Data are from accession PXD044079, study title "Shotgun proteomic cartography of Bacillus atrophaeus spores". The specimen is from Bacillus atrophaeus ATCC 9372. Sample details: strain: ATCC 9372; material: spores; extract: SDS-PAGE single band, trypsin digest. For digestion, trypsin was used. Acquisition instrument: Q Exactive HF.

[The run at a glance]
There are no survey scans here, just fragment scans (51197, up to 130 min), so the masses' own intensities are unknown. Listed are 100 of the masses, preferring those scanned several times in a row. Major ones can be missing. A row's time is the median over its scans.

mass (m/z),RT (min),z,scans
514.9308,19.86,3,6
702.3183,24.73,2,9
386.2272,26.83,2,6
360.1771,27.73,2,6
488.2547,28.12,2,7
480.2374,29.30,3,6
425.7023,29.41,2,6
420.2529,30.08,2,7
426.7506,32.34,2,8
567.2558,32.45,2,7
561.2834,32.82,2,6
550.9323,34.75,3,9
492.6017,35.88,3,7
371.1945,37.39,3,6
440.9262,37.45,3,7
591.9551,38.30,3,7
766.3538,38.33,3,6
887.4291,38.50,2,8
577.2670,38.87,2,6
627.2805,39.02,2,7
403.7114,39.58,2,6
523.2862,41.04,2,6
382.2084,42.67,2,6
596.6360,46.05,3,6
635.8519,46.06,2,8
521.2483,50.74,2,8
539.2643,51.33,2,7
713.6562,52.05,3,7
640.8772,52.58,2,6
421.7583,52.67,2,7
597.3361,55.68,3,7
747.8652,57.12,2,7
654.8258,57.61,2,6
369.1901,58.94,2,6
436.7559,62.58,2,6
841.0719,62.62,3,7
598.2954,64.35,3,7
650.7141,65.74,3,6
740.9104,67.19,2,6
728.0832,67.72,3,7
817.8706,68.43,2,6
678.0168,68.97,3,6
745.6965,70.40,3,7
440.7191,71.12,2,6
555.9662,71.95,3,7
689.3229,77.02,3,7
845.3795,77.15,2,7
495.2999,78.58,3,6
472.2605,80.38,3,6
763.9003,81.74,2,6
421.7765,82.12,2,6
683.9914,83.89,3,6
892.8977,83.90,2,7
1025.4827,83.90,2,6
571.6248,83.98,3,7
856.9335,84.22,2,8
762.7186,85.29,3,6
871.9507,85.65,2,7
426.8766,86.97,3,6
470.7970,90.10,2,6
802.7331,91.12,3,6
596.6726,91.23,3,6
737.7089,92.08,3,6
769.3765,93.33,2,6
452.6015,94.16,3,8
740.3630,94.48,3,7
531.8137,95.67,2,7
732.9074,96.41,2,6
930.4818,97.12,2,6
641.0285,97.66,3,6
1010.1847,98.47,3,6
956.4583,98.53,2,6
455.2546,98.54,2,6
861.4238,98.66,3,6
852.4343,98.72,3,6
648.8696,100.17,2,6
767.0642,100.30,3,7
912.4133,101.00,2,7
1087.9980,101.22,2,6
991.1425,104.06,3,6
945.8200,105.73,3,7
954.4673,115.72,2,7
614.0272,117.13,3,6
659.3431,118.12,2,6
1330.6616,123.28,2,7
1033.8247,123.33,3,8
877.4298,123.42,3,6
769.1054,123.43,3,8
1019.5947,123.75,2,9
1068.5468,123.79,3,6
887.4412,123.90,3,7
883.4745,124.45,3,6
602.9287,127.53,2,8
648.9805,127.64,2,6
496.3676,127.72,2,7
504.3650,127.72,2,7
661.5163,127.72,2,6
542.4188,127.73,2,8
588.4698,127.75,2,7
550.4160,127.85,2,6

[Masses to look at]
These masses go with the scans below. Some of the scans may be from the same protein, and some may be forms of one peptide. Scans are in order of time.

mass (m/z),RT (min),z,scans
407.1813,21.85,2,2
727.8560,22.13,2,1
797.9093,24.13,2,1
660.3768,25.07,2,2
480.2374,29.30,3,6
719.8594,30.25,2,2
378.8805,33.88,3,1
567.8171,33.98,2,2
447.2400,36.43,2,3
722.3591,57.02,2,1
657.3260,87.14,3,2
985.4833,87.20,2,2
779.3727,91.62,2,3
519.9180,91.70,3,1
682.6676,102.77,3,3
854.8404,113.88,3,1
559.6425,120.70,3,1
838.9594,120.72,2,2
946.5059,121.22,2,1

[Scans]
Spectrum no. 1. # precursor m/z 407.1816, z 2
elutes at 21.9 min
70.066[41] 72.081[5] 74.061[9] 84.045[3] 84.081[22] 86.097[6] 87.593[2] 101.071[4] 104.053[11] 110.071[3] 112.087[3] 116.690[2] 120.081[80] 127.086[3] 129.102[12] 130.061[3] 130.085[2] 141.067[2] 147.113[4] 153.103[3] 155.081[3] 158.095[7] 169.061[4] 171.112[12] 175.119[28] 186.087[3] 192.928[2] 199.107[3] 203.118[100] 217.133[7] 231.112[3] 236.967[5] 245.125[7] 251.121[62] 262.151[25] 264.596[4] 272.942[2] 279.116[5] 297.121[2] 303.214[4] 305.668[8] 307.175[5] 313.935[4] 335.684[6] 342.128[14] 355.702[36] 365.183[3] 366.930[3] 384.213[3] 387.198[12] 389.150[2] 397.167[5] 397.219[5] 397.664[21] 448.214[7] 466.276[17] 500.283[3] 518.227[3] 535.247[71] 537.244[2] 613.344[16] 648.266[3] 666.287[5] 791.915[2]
Fragment ions: {"Imm-F": 120.081, "y5": 535.247, "a2": 251.121, "y1": 175.119, "y2": 262.151, "Imm-M": 104.053, "y1-NH3": 158.095, "y4": 448.214, "y2-NH3": 245.125, "b2": 279.116, "y6": 666.287, "Imm-E-H2O": 84.045, "Imm-R-NH3": 112.087}
Possible sequences: {"FMSGESR": "98%"}

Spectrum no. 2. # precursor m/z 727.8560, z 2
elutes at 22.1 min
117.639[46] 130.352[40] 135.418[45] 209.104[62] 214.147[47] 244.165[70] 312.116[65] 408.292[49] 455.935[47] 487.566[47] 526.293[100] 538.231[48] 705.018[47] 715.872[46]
Fragment ions: {"y5": 526.293, "y2": 244.165, "b2": 209.104}
Possible sequences: {"HAM(ox)GTSTNIPANPK": "60%"}

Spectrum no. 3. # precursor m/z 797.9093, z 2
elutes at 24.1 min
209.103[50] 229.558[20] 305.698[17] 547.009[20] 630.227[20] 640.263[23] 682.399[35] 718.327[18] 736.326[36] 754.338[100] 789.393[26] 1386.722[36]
Fragment ions: {"b2": 209.103, "y13": 1386.722, "y6": 682.399, "p-NH3++": 789.393}
Possible sequences: {"HAMGTSTNIPANPKR": "60%"}

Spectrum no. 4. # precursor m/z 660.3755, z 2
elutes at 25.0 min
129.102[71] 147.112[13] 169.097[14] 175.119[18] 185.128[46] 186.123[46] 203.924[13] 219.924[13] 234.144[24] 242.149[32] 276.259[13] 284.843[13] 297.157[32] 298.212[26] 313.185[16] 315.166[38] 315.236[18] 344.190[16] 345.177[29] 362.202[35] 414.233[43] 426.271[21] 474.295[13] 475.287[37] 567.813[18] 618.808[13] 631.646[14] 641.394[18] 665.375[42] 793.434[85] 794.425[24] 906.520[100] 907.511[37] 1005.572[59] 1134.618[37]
Fragment ions: {"y7": 906.520, "y6": 793.434, "y8": 1005.572, "b2": 186.123, "b4": 414.233, "y5": 665.375, "b3": 315.166, "y9": 1134.618, "b3-H2O": 297.157, "IQ internal": 242.149, "y9++": 567.813, "y1": 175.119, "b2-NH3": 169.097}
Possible sequences: {"GKEVIQTFNKR": "99%"}

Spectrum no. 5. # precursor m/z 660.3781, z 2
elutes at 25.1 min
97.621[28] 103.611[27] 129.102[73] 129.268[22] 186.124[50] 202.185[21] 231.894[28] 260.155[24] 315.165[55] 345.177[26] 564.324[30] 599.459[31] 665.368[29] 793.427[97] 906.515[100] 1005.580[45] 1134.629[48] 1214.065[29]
The same precursor as scan 4 and at about the same time. Recurring here: scan 4's b2, b3, y5, y6, y7, y8 and y9.
Fragment ions: {"y7": 906.515, "y6": 793.427, "b3": 315.165, "b2": 186.124, "y9": 1134.629, "y8": 1005.580, "y4": 564.324, "y5": 665.368}
Possible sequences: {"GKEVIQTFNKR": "99%"}

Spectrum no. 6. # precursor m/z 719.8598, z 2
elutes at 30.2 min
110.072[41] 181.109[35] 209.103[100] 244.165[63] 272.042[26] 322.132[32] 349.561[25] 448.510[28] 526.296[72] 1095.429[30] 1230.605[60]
Fragment ions: {"b2": 209.103, "y5": 526.296, "y2": 244.165, "y12": 1230.605, "Imm-H": 110.072, "a2": 181.109, "b3-H2O": 322.132}
Possible sequences: {"HAMGTSTNIPANPK": "60%"}

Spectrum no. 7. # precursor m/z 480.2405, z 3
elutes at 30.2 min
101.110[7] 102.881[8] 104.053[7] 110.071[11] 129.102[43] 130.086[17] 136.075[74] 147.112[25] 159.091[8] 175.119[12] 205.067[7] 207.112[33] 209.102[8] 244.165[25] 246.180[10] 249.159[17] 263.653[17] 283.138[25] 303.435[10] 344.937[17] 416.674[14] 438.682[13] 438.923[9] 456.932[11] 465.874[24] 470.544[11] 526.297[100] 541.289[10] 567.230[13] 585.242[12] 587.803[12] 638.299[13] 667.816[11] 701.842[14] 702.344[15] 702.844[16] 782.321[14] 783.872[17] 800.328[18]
Fragment ions: {"y5": 526.297, "y1-H2O": 129.102, "y2": 244.165, "y1": 147.112, "PAN internal": 283.138, "b8": 800.328, "y5++": 263.653, "y1-NH3": 130.086, "b8-H2O": 782.321, "b6-H2O": 567.230, "b6": 585.242, "Imm-H": 110.071, "y11-H2O++": 541.289, "b2": 209.102, "Imm-M": 104.053}
Possible sequences: {"HAMGTSTNIPANPK": "90%"}

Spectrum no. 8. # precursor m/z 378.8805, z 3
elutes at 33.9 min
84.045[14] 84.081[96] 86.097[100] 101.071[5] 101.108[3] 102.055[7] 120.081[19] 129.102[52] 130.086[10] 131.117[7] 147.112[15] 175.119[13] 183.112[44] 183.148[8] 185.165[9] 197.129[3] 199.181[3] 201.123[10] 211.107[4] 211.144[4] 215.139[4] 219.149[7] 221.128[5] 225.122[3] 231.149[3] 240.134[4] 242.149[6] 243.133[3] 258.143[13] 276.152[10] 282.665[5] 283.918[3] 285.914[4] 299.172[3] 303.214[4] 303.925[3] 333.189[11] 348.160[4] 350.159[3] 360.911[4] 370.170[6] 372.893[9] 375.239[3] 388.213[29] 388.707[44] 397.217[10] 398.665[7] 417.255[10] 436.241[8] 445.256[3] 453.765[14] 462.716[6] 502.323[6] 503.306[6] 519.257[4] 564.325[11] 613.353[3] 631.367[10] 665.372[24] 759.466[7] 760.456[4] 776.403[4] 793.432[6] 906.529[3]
Against scan 4, the neutral mass is about 185.12 Da lighter. The peaks in common include scan 4's y1, y5, y6 and y7.
Fragment ions: {"Imm-L/I": 86.097, "Imm-K-NH3": 84.081, "y6-NH3++": 388.707, "y6-H2O++": 388.213, "y5": 665.372, "Imm-F": 120.081, "Imm-E-H2O": 84.045, "y7++": 453.765, "y1": 175.119, "y4": 564.325, "y5++": 333.189, "y6++": 397.217, "y3": 417.255, "a2": 201.123, "a1": 102.055, "y6": 793.432, "IQ internal": 242.149, "y4++": 282.665, "Imm-Q": 101.071, "y2": 303.214, "b2-H2O": 211.107, "y6-NH3": 776.403, "Imm-K": 101.108, "y7": 906.529, "y7-NH3++": 445.256}
Possible sequences: {"EVIQTFNKR": "99%"}

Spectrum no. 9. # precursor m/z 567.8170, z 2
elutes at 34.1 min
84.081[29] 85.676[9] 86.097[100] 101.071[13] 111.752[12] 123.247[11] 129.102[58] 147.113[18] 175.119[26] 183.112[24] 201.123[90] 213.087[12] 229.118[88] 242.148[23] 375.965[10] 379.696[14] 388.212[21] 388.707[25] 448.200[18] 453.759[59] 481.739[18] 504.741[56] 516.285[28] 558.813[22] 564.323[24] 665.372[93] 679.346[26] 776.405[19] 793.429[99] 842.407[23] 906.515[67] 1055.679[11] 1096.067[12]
The same neutral mass as scan 8, in a different charge state and at about the same time. Shared peaks include scan 8's y1, y4, y5, y6, y7 and y7++.
Fragment ions: {"Imm-L/I": 86.097, "y6": 793.429, "y5": 665.372, "a2": 201.123, "b2": 229.118, "y7": 906.515, "y7++": 453.759, "Imm-K-NH3": 84.081, "y1": 175.119, "y6-NH3++": 388.707, "y4": 564.323, "IQ internal": 242.148, "p-H2O++": 558.813, "y6-H2O++": 388.212, "y6-NH3": 776.405, "Imm-Q": 101.071}
Possible sequences: {"EVIQTFNKR": "99%"}

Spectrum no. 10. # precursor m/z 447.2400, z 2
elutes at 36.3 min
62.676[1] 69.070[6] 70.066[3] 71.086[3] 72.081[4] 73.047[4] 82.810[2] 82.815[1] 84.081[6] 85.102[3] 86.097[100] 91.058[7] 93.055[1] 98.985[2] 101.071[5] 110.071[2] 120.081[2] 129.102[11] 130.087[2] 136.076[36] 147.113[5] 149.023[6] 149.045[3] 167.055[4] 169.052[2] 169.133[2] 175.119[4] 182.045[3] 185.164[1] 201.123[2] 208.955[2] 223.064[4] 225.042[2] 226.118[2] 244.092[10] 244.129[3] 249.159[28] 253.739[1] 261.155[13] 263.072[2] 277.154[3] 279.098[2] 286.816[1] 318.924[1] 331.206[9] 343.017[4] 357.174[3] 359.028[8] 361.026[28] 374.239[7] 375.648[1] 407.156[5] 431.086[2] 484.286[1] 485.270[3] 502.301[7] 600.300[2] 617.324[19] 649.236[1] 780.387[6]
Fragment ions: {"Imm-L/I": 86.097, "Imm-Y": 136.076, "a2": 249.159, "y5": 617.324, "y2": 261.155, "y1-H2O": 129.102, "DQ internal": 244.092, "y4": 502.301, "y3": 374.239, "y6": 780.387, "Imm-K-NH3": 84.081, "YDQ internal": 407.156, "Imm-Q": 101.071, "y1": 147.113, "y4-NH3": 485.270, "b2": 277.154, "y2-NH3": 244.129, "DQL internal": 357.174, "y5-NH3": 600.300, "y1-NH3": 130.087, "YD internal": 279.098, "y4-H2O": 484.286}
Possible sequences: {"IYDQLNK": "99%"}

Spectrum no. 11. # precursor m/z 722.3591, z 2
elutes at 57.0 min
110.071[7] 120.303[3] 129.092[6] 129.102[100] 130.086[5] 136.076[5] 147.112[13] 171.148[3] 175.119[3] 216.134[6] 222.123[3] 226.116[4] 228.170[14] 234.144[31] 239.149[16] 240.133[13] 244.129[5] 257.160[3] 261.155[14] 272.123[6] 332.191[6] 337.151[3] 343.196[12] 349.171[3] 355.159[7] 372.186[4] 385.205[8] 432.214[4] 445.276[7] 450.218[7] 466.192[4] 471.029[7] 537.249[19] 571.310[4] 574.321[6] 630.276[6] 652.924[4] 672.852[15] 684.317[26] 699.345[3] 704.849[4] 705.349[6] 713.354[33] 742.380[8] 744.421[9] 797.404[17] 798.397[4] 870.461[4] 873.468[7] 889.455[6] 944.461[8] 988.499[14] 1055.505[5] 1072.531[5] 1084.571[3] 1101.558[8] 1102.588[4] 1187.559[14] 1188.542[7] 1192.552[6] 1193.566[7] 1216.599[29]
Fragment ions: {"y1-H2O": 129.102, "p-H2O++": 713.354, "y2": 234.144, "y6": 684.317, "y5": 537.249, "y7": 797.404, "b2-H2O": 239.149, "y10": 1187.559, "b2-NH3": 240.133, "y1": 147.112, "b6-H2O": 742.380, "y8": 944.461, "b3-NH3": 355.159, "y4": 450.218, "y2-H2O": 216.134, "b10-H2O": 1192.552, "b7-H2O": 889.455, "y9": 1072.531, "y1-NH3": 130.086, "y9-NH3": 1055.505, "KD internal": 244.129, "b3": 372.186, "y3": 349.171, "b2": 257.160}
Possible sequences: {"QKDQFIFSTDSK": "99%"}
Apparently also in the isolation window: VKDIDEGIELANK, 2+, precursor 722.39. Ions: b2 228.170, y2 261.155, y3 332.191, b3 343.196, y4 445.276, b5 571.310, y5 574.321, y7 744.421, y8 873.468, y11 1216.599

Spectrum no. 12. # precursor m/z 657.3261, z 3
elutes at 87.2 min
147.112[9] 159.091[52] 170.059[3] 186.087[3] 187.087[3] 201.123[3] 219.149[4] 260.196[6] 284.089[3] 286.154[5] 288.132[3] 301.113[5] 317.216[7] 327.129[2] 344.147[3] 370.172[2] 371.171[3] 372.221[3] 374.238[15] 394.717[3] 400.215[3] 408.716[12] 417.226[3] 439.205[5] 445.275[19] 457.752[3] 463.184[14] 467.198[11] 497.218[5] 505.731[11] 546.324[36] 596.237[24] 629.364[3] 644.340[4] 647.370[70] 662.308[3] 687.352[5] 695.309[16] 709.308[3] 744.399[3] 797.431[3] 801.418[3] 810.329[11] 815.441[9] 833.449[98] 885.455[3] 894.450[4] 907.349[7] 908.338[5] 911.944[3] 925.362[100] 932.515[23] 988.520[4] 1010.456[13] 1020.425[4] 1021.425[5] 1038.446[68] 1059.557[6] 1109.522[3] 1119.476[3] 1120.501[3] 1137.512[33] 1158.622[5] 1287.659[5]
Fragment ions: {"b9": 925.362, "y8": 833.449, "y7": 647.370, "b10": 1038.446, "Imm-W": 159.091, "y6": 546.324, "b11": 1137.512, "b6": 596.237, "y9": 932.515, "y5": 445.275, "b7": 695.309, "y4": 374.238, "b9++": 463.184, "a10": 1010.456, "y8-NH3++": 408.716, "b5": 467.198, "b8": 810.329, "y8-H2O": 815.441, "y1": 147.112, "y3": 317.216, "b9-H2O": 907.349, "y2": 260.196, "a5": 439.205, "b9-NH3": 908.338, "VW internal": 286.154, "b10-NH3": 1021.425, "b10-H2O": 1020.425, "NA internal": 186.087, "a11": 1109.522, "y8++": 417.226, "y9-H2O++": 457.752, "y7-H2O": 629.364, "WT internal": 288.132}
Possible sequences: {"SGNAHEVDDIVWTTAGGIK": "99%"}

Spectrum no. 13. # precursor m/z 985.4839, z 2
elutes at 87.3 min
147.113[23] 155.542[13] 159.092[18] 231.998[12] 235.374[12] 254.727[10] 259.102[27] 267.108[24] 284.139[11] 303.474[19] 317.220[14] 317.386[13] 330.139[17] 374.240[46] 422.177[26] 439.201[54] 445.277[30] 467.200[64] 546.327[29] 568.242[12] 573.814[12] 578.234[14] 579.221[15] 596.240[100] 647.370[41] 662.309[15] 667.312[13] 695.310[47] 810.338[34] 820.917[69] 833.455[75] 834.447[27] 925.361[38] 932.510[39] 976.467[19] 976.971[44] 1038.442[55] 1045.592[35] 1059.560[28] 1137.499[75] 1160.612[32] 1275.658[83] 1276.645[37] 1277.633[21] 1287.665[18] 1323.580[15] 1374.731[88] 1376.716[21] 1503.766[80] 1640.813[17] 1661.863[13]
Same neutral mass as scan 12, in a different charge state and at about the same time. Recurring here: that scan's y1, y3, y4, y5, y6, y7, y8 and y9.
Fragment ions: {"b6": 596.240, "y13": 1374.731, "y12": 1275.658, "y14": 1503.766, "b11": 1137.499, "y8": 833.455, "y15++": 820.917, "b5": 467.200, "b10": 1038.442, "a5": 439.201, "b7": 695.310, "y4": 374.240, "p-NH3++": 976.971, "y7": 647.370, "y9": 932.510, "b9": 925.361, "y10": 1045.592, "b8": 810.338, "y11": 1160.612, "y5": 445.277, "y6": 546.327, "b3": 259.102, "HE internal": 267.108, "y1": 147.113, "p-H2O++": 976.467, "Imm-W": 159.092, "b4": 330.139, "y15": 1640.813, "b12": 1323.580, "b6-NH3": 579.221, "b12++": 662.309, "b6-H2O": 578.234, "y3": 317.220, "a7": 667.312, "a6": 568.242}
Possible sequences: {"SGNAHEVDDIVWTTAGGIK": "99%"}

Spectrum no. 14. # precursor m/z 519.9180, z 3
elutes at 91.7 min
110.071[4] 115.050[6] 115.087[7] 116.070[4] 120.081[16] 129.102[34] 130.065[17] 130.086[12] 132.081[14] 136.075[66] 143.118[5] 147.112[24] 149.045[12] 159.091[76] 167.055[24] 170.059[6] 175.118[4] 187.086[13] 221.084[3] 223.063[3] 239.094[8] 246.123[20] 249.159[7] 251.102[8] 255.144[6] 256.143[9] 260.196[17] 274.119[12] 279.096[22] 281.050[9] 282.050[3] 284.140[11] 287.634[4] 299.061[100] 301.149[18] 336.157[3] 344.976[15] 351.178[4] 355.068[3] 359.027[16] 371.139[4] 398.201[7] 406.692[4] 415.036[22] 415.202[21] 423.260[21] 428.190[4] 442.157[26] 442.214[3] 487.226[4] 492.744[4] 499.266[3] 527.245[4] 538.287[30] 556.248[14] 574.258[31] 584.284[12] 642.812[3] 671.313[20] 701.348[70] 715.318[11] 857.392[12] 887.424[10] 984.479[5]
Fragment ions: {"Imm-W": 159.091, "y5": 701.348, "Imm-Y": 136.075, "y1-H2O": 129.102, "b5": 574.258, "y4": 538.287, "YDY internal": 442.157, "y1": 147.112, "YD internal": 279.096, "y3": 423.260, "b6": 671.313, "a2": 246.123, "KGD internal": 301.149, "y2": 260.196, "b5-H2O": 556.248, "b2": 274.119, "b7": 857.392, "y1-NH3": 130.086, "PW internal": 284.140, "y6": 887.424, "PW-CO internal": 256.143, "YD-CO internal": 251.102, "KGDP internal": 398.201, "y7": 984.479, "y5++": 351.178, "WKGD internal": 487.226, "b5++": 287.634, "y7++": 492.744, "y10++": 642.812, "b6++": 336.157}
Possible sequences: {"SWKGDPWYDYIK": "99%"}

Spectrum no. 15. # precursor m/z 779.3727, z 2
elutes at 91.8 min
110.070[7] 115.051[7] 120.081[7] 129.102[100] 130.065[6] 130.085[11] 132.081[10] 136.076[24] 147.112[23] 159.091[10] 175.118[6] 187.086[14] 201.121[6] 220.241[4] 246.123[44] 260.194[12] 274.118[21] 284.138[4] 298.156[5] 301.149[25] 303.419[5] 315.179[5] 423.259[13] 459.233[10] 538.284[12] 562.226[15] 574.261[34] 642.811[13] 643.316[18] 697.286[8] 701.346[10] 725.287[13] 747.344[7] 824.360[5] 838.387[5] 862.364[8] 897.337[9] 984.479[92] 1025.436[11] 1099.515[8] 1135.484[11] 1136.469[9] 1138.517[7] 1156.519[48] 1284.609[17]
Same neutral mass as scan 14, in a different charge state and at about the same time. Shared peaks include that scan's b5, y1, y2, y3, y4, y5, y7 and y10++.
Fragment ions: {"y1-H2O": 129.102, "y7": 984.479, "y9": 1156.519, "a2": 246.123, "b5": 574.261, "KGD internal": 301.149, "Imm-Y": 136.076, "y1": 147.112, "b2": 274.118, "y10++ isotope": 643.316, "y10": 1284.609, "DPWY internal": 562.226, "y10++": 642.811, "PWYDY internal": 725.287, "y3": 423.259, "y2": 260.194, "y4": 538.284, "y1-NH3": 130.085, "b9": 1135.484, "b4": 459.233, "Imm-W": 159.091, "y5": 701.346, "y8": 1099.515, "y9-H2O": 1138.517, "WK internal": 315.179, "PW internal": 284.138}
Possible sequences: {"SWKGDPWYDYIK": "99%"}

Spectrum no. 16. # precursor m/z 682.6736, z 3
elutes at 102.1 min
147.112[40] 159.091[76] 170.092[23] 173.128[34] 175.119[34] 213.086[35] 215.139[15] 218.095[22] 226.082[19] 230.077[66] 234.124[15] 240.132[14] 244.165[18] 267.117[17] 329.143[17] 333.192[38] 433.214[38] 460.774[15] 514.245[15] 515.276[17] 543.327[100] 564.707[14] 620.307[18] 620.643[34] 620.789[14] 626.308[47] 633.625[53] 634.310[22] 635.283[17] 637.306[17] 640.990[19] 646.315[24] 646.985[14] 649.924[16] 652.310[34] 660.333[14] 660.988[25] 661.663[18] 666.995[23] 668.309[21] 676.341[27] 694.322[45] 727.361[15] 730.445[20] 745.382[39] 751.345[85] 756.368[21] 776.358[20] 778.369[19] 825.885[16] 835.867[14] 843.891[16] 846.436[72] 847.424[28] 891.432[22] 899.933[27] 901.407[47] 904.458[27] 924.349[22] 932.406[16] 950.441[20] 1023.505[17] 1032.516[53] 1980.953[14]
Fragment ions: {"y4": 543.327, "Imm-W": 159.091, "y7": 846.436, "b2": 230.077, "y8": 1032.516, "b11++": 694.322, "y1": 147.112, "y6": 745.382, "y2": 333.192, "b3": 329.143}
Possible sequences: {"DNVKWQNQWTSDPLWK with an M+1 precursor": "90%"}

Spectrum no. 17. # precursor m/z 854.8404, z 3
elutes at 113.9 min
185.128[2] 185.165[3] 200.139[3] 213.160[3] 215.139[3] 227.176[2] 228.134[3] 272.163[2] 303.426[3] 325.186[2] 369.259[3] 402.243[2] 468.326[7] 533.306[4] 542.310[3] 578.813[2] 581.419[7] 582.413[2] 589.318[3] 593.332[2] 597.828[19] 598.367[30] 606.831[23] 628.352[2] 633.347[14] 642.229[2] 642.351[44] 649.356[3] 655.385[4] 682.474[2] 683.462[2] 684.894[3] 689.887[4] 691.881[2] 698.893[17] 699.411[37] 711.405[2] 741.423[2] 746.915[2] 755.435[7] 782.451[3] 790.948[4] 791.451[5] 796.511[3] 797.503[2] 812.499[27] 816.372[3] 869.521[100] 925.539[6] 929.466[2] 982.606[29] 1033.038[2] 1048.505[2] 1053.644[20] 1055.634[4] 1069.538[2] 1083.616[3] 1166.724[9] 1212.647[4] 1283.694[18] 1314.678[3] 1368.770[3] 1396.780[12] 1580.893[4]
Fragment ions: {"y9": 869.521, "b12++": 642.351, "y7": 699.411, "y6": 598.367, "y10": 982.606, "y8": 812.499, "b11++": 606.831, "y11": 1053.644, "b11-H2O++": 597.828, "b12": 1283.694, "b13++": 698.893, "b12-H2O++": 633.347, "b13": 1396.780, "y12": 1166.724, "b4": 468.326, "b14++": 755.435, "b5": 581.419, "b8": 925.539, "b15++ isotope": 791.451, "b10-H2O++": 533.306, "b15": 1580.893, "b11": 1212.647, "b15++": 790.948, "b13-H2O++": 689.887, "b10++": 542.310, "b3": 369.259, "b15-NH3++": 782.451, "b10": 1083.616, "IV internal": 213.160, "IV-CO internal": 185.165, "b7": 796.511, "VGA internal": 228.134, "LT internal": 215.139, "AL internal": 185.128, "LL internal": 227.176, "b14-NH3++": 746.915, "y4": 402.243, "GIT internal": 272.163, "PVGA internal": 325.186}
Possible sequences: {"RIVVLTNEGTEALLALGITPVGAVR": "99%"}

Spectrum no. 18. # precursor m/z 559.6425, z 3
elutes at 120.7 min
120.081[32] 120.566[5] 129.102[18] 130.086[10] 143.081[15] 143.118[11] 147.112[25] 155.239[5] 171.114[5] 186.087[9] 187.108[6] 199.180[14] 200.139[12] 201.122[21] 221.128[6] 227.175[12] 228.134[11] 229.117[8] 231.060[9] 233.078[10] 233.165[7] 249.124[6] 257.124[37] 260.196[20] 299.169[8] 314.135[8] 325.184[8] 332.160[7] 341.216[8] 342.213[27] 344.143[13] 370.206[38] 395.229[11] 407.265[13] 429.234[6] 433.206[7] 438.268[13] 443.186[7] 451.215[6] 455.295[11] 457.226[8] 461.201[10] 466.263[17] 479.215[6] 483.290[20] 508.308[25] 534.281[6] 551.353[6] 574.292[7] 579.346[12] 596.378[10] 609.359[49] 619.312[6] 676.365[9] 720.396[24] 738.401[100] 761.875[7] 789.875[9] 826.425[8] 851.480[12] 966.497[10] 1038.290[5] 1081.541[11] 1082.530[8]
Fragment ions: {"y6": 738.401, "y5": 609.359, "b4": 370.206, "b3": 257.124, "Imm-F": 120.081, "a4": 342.213, "y1": 147.112, "y4": 508.308, "y6-H2O": 720.396, "LD-CO internal": 201.122, "y2": 260.196, "b5": 483.290, "y1-H2O": 129.102, "b5-NH3": 466.263, "b2": 143.081, "LL-CO internal": 199.180, "y3": 407.265, "LDD internal": 344.143, "LL internal": 227.175, "b6-NH3": 579.346, "y7": 851.480, "NL-CO internal": 200.139, "y9": 1081.541, "a5": 455.295, "NL internal": 228.134, "b6": 596.378, "y8": 966.497, "y1-NH3": 130.086, "DD internal": 231.060, "AN internal": 186.087, "LD internal": 229.117, "ANL internal": 299.169, "b8": 826.425, "NLL internal": 341.216, "LLDD internal": 457.226, "TF-CO internal": 221.128, "TF internal": 249.124, "ETTF internal": 479.215}
Possible sequences: {"AANLLLDDIETTFLK": "99%"}

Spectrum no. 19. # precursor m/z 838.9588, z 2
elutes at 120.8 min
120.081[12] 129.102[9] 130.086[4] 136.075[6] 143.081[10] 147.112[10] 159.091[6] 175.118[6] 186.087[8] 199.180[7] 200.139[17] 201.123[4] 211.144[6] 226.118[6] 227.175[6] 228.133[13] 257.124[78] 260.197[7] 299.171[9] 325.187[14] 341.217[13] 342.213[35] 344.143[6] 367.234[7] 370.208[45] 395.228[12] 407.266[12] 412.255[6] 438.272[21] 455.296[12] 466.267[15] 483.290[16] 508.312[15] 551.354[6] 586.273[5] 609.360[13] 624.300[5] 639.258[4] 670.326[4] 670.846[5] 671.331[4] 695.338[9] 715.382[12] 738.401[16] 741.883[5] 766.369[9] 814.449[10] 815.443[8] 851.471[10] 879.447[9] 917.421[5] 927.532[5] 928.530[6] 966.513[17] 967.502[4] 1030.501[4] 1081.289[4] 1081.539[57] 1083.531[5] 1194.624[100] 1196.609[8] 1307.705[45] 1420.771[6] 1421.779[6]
Same neutral mass as scan 18, at another charge and at about the same time. The peaks in common include scan 18's y1, y2, y3, y4, y5, y6, y8 and y9.
Fragment ions: {"y10": 1194.624, "b3": 257.124, "y9": 1081.539, "y11": 1307.705, "b4": 370.208, "a4": 342.213, "NL-CO internal": 200.139, "y8": 966.513, "b5": 483.290, "y6": 738.401, "y4": 508.312, "b5-NH3": 466.267, "y5": 609.360, "NL internal": 228.133, "NLL internal": 341.217, "a5": 455.296, "y3": 407.266, "Imm-F": 120.081, "b2": 143.081, "y1": 147.112, "ANL internal": 299.171, "y1-H2O": 129.102, "AN internal": 186.087, "LL-CO internal": 199.180, "y2": 260.197, "ANLL internal": 412.255, "LL internal": 227.175, "LDD internal": 344.143, "y1-NH3": 130.086}
Possible sequences: {"AANLLLDDIETTFLK": "99%"}

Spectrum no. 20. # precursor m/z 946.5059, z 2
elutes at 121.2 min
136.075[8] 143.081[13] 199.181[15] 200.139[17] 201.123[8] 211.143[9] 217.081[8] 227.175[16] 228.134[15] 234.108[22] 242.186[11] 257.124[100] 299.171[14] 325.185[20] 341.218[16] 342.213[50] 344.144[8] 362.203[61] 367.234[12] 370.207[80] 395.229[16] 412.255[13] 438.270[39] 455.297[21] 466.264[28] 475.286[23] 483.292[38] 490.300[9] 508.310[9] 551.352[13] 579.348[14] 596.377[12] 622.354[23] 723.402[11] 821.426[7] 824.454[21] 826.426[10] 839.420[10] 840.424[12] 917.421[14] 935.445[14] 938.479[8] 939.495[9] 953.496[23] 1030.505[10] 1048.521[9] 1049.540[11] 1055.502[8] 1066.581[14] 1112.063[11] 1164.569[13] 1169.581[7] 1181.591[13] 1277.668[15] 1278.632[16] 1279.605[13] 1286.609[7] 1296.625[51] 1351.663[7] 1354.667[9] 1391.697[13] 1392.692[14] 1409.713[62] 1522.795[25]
Against scan 18, this peptide measures about 215.09 Da heavier. Shared peaks include that scan's b2, b3, b4, b5, b6 and b8. Moved by the same mass: that scan's y1 to 362.203 (y3 here), y2 to 475.286 (y4 here), y3 to 622.354 (y5 here), y4 to 723.402 (y6 here), y5 to 824.454 (y7 here).
Fragment ions: {"b3": 257.124, "b4": 370.207, "y12": 1409.713, "y3": 362.203, "y11": 1296.625, "a4": 342.213, "b5": 483.292, "b5-NH3": 466.264, "y13": 1522.795, "y4": 475.286, "y5": 622.354, "y8": 953.496, "y2": 234.108, "a5": 455.297, "y7": 824.454, "NL-CO internal": 200.139, "LL internal": 227.175, "NLL internal": 341.218, "LL-CO internal": 199.181, "NL internal": 228.134, "y9": 1066.581, "ANL internal": 299.171, "y12-NH3": 1392.692, "b6-NH3": 579.348, "y11-NH3": 1279.605, "ANLL internal": 412.255, "y10-NH3": 1164.569, "b2": 143.081, "y12-H2O": 1391.697, "b6": 596.377, "y9-NH3": 1049.540, "LK internal": 242.186, "y6": 723.402, "b8": 826.426, "TFLK internal": 490.300, "y2-NH3": 217.081, "LDD internal": 344.144}
Possible sequences: {"AANLLLDDIETTFLKTN": "99%"}

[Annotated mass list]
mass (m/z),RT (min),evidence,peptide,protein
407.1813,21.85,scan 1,FMSGESR,Iron(III) dicitrate transporter binding lipoprotein (A0ABN3Z772)
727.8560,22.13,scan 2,HAM(ox)GTSTNIPANPK (uncertain),"Iron(III) dicitrate transporter binding lipoprotein (A0ABN3Z772), if the peptide is right"
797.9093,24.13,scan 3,HAMGTSTNIPANPKR (uncertain),"Iron(III) dicitrate transporter binding lipoprotein (A0ABN3Z772), if the peptide is right"
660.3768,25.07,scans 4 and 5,GKEVIQTFNKR,Iron(III) dicitrate transporter binding lipoprotein (A0ABN3Z772)
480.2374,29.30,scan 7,HAMGTSTNIPANPK,Iron(III) dicitrate transporter binding lipoprotein (A0ABN3Z772)
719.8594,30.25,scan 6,HAMGTSTNIPANPK (uncertain),"Iron(III) dicitrate transporter binding lipoprotein (A0ABN3Z772), if the peptide is right"
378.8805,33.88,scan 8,EVIQTFNKR,Iron(III) dicitrate transporter binding lipoprotein (A0ABN3Z772)
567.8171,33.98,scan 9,EVIQTFNKR,Iron(III) dicitrate transporter binding lipoprotein (A0ABN3Z772)
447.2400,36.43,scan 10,IYDQLNK,Iron(III) dicitrate transporter binding lipoprotein (A0ABN3Z772)
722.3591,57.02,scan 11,QKDQFIFSTDSK,Iron(III) dicitrate transporter binding lipoprotein (A0ABN3Z772)
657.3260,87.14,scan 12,SGNAHEVDDIVWTTAGGIK,Iron(III) dicitrate transporter binding lipoprotein (A0ABN3Z772)
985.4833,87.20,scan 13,SGNAHEVDDIVWTTAGGIK,Iron(III) dicitrate transporter binding lipoprotein (A0ABN3Z772)
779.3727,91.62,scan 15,SWKGDPWYDYIK,Iron(III) dicitrate transporter binding lipoprotein (A0ABN3Z772)
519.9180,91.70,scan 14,SWKGDPWYDYIK,Iron(III) dicitrate transporter binding lipoprotein (A0ABN3Z772)
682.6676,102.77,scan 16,DNVKWQNQWTSDPLWK with an M+1 precursor,Iron(III) dicitrate transporter binding lipoprotein (A0ABN3Z772)
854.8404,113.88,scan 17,RIVVLTNEGTEALLALGITPVGAVR,Iron(III) dicitrate transporter binding lipoprotein (A0ABN3Z772)
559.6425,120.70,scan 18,AANLLLDDIETTFLK,Iron(III) dicitrate transporter binding lipoprotein (A0ABN3Z772)
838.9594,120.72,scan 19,AANLLLDDIETTFLK,Iron(III) dicitrate transporter binding lipoprotein (A0ABN3Z772)
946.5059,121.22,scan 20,AANLLLDDIETTFLKTN,Iron(III) dicitrate transporter binding lipoprotein (A0ABN3Z772)

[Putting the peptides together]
- Scans 1, 4, 5, 7, 8, 9, 10, 11, 12, 13, 14, 15, 16, 17, 18, 19 and 20: 12 peptides of Iron(III) dicitrate transporter binding lipoprotein (BATR1942_01785, A0ABN3Z772). These scans cover residues 42-92, 130-136, 167-177, 198-204, 234-245, 268-283 and 290-325 of its 325 residues. Scans 2, 3 and 6 may belong here too.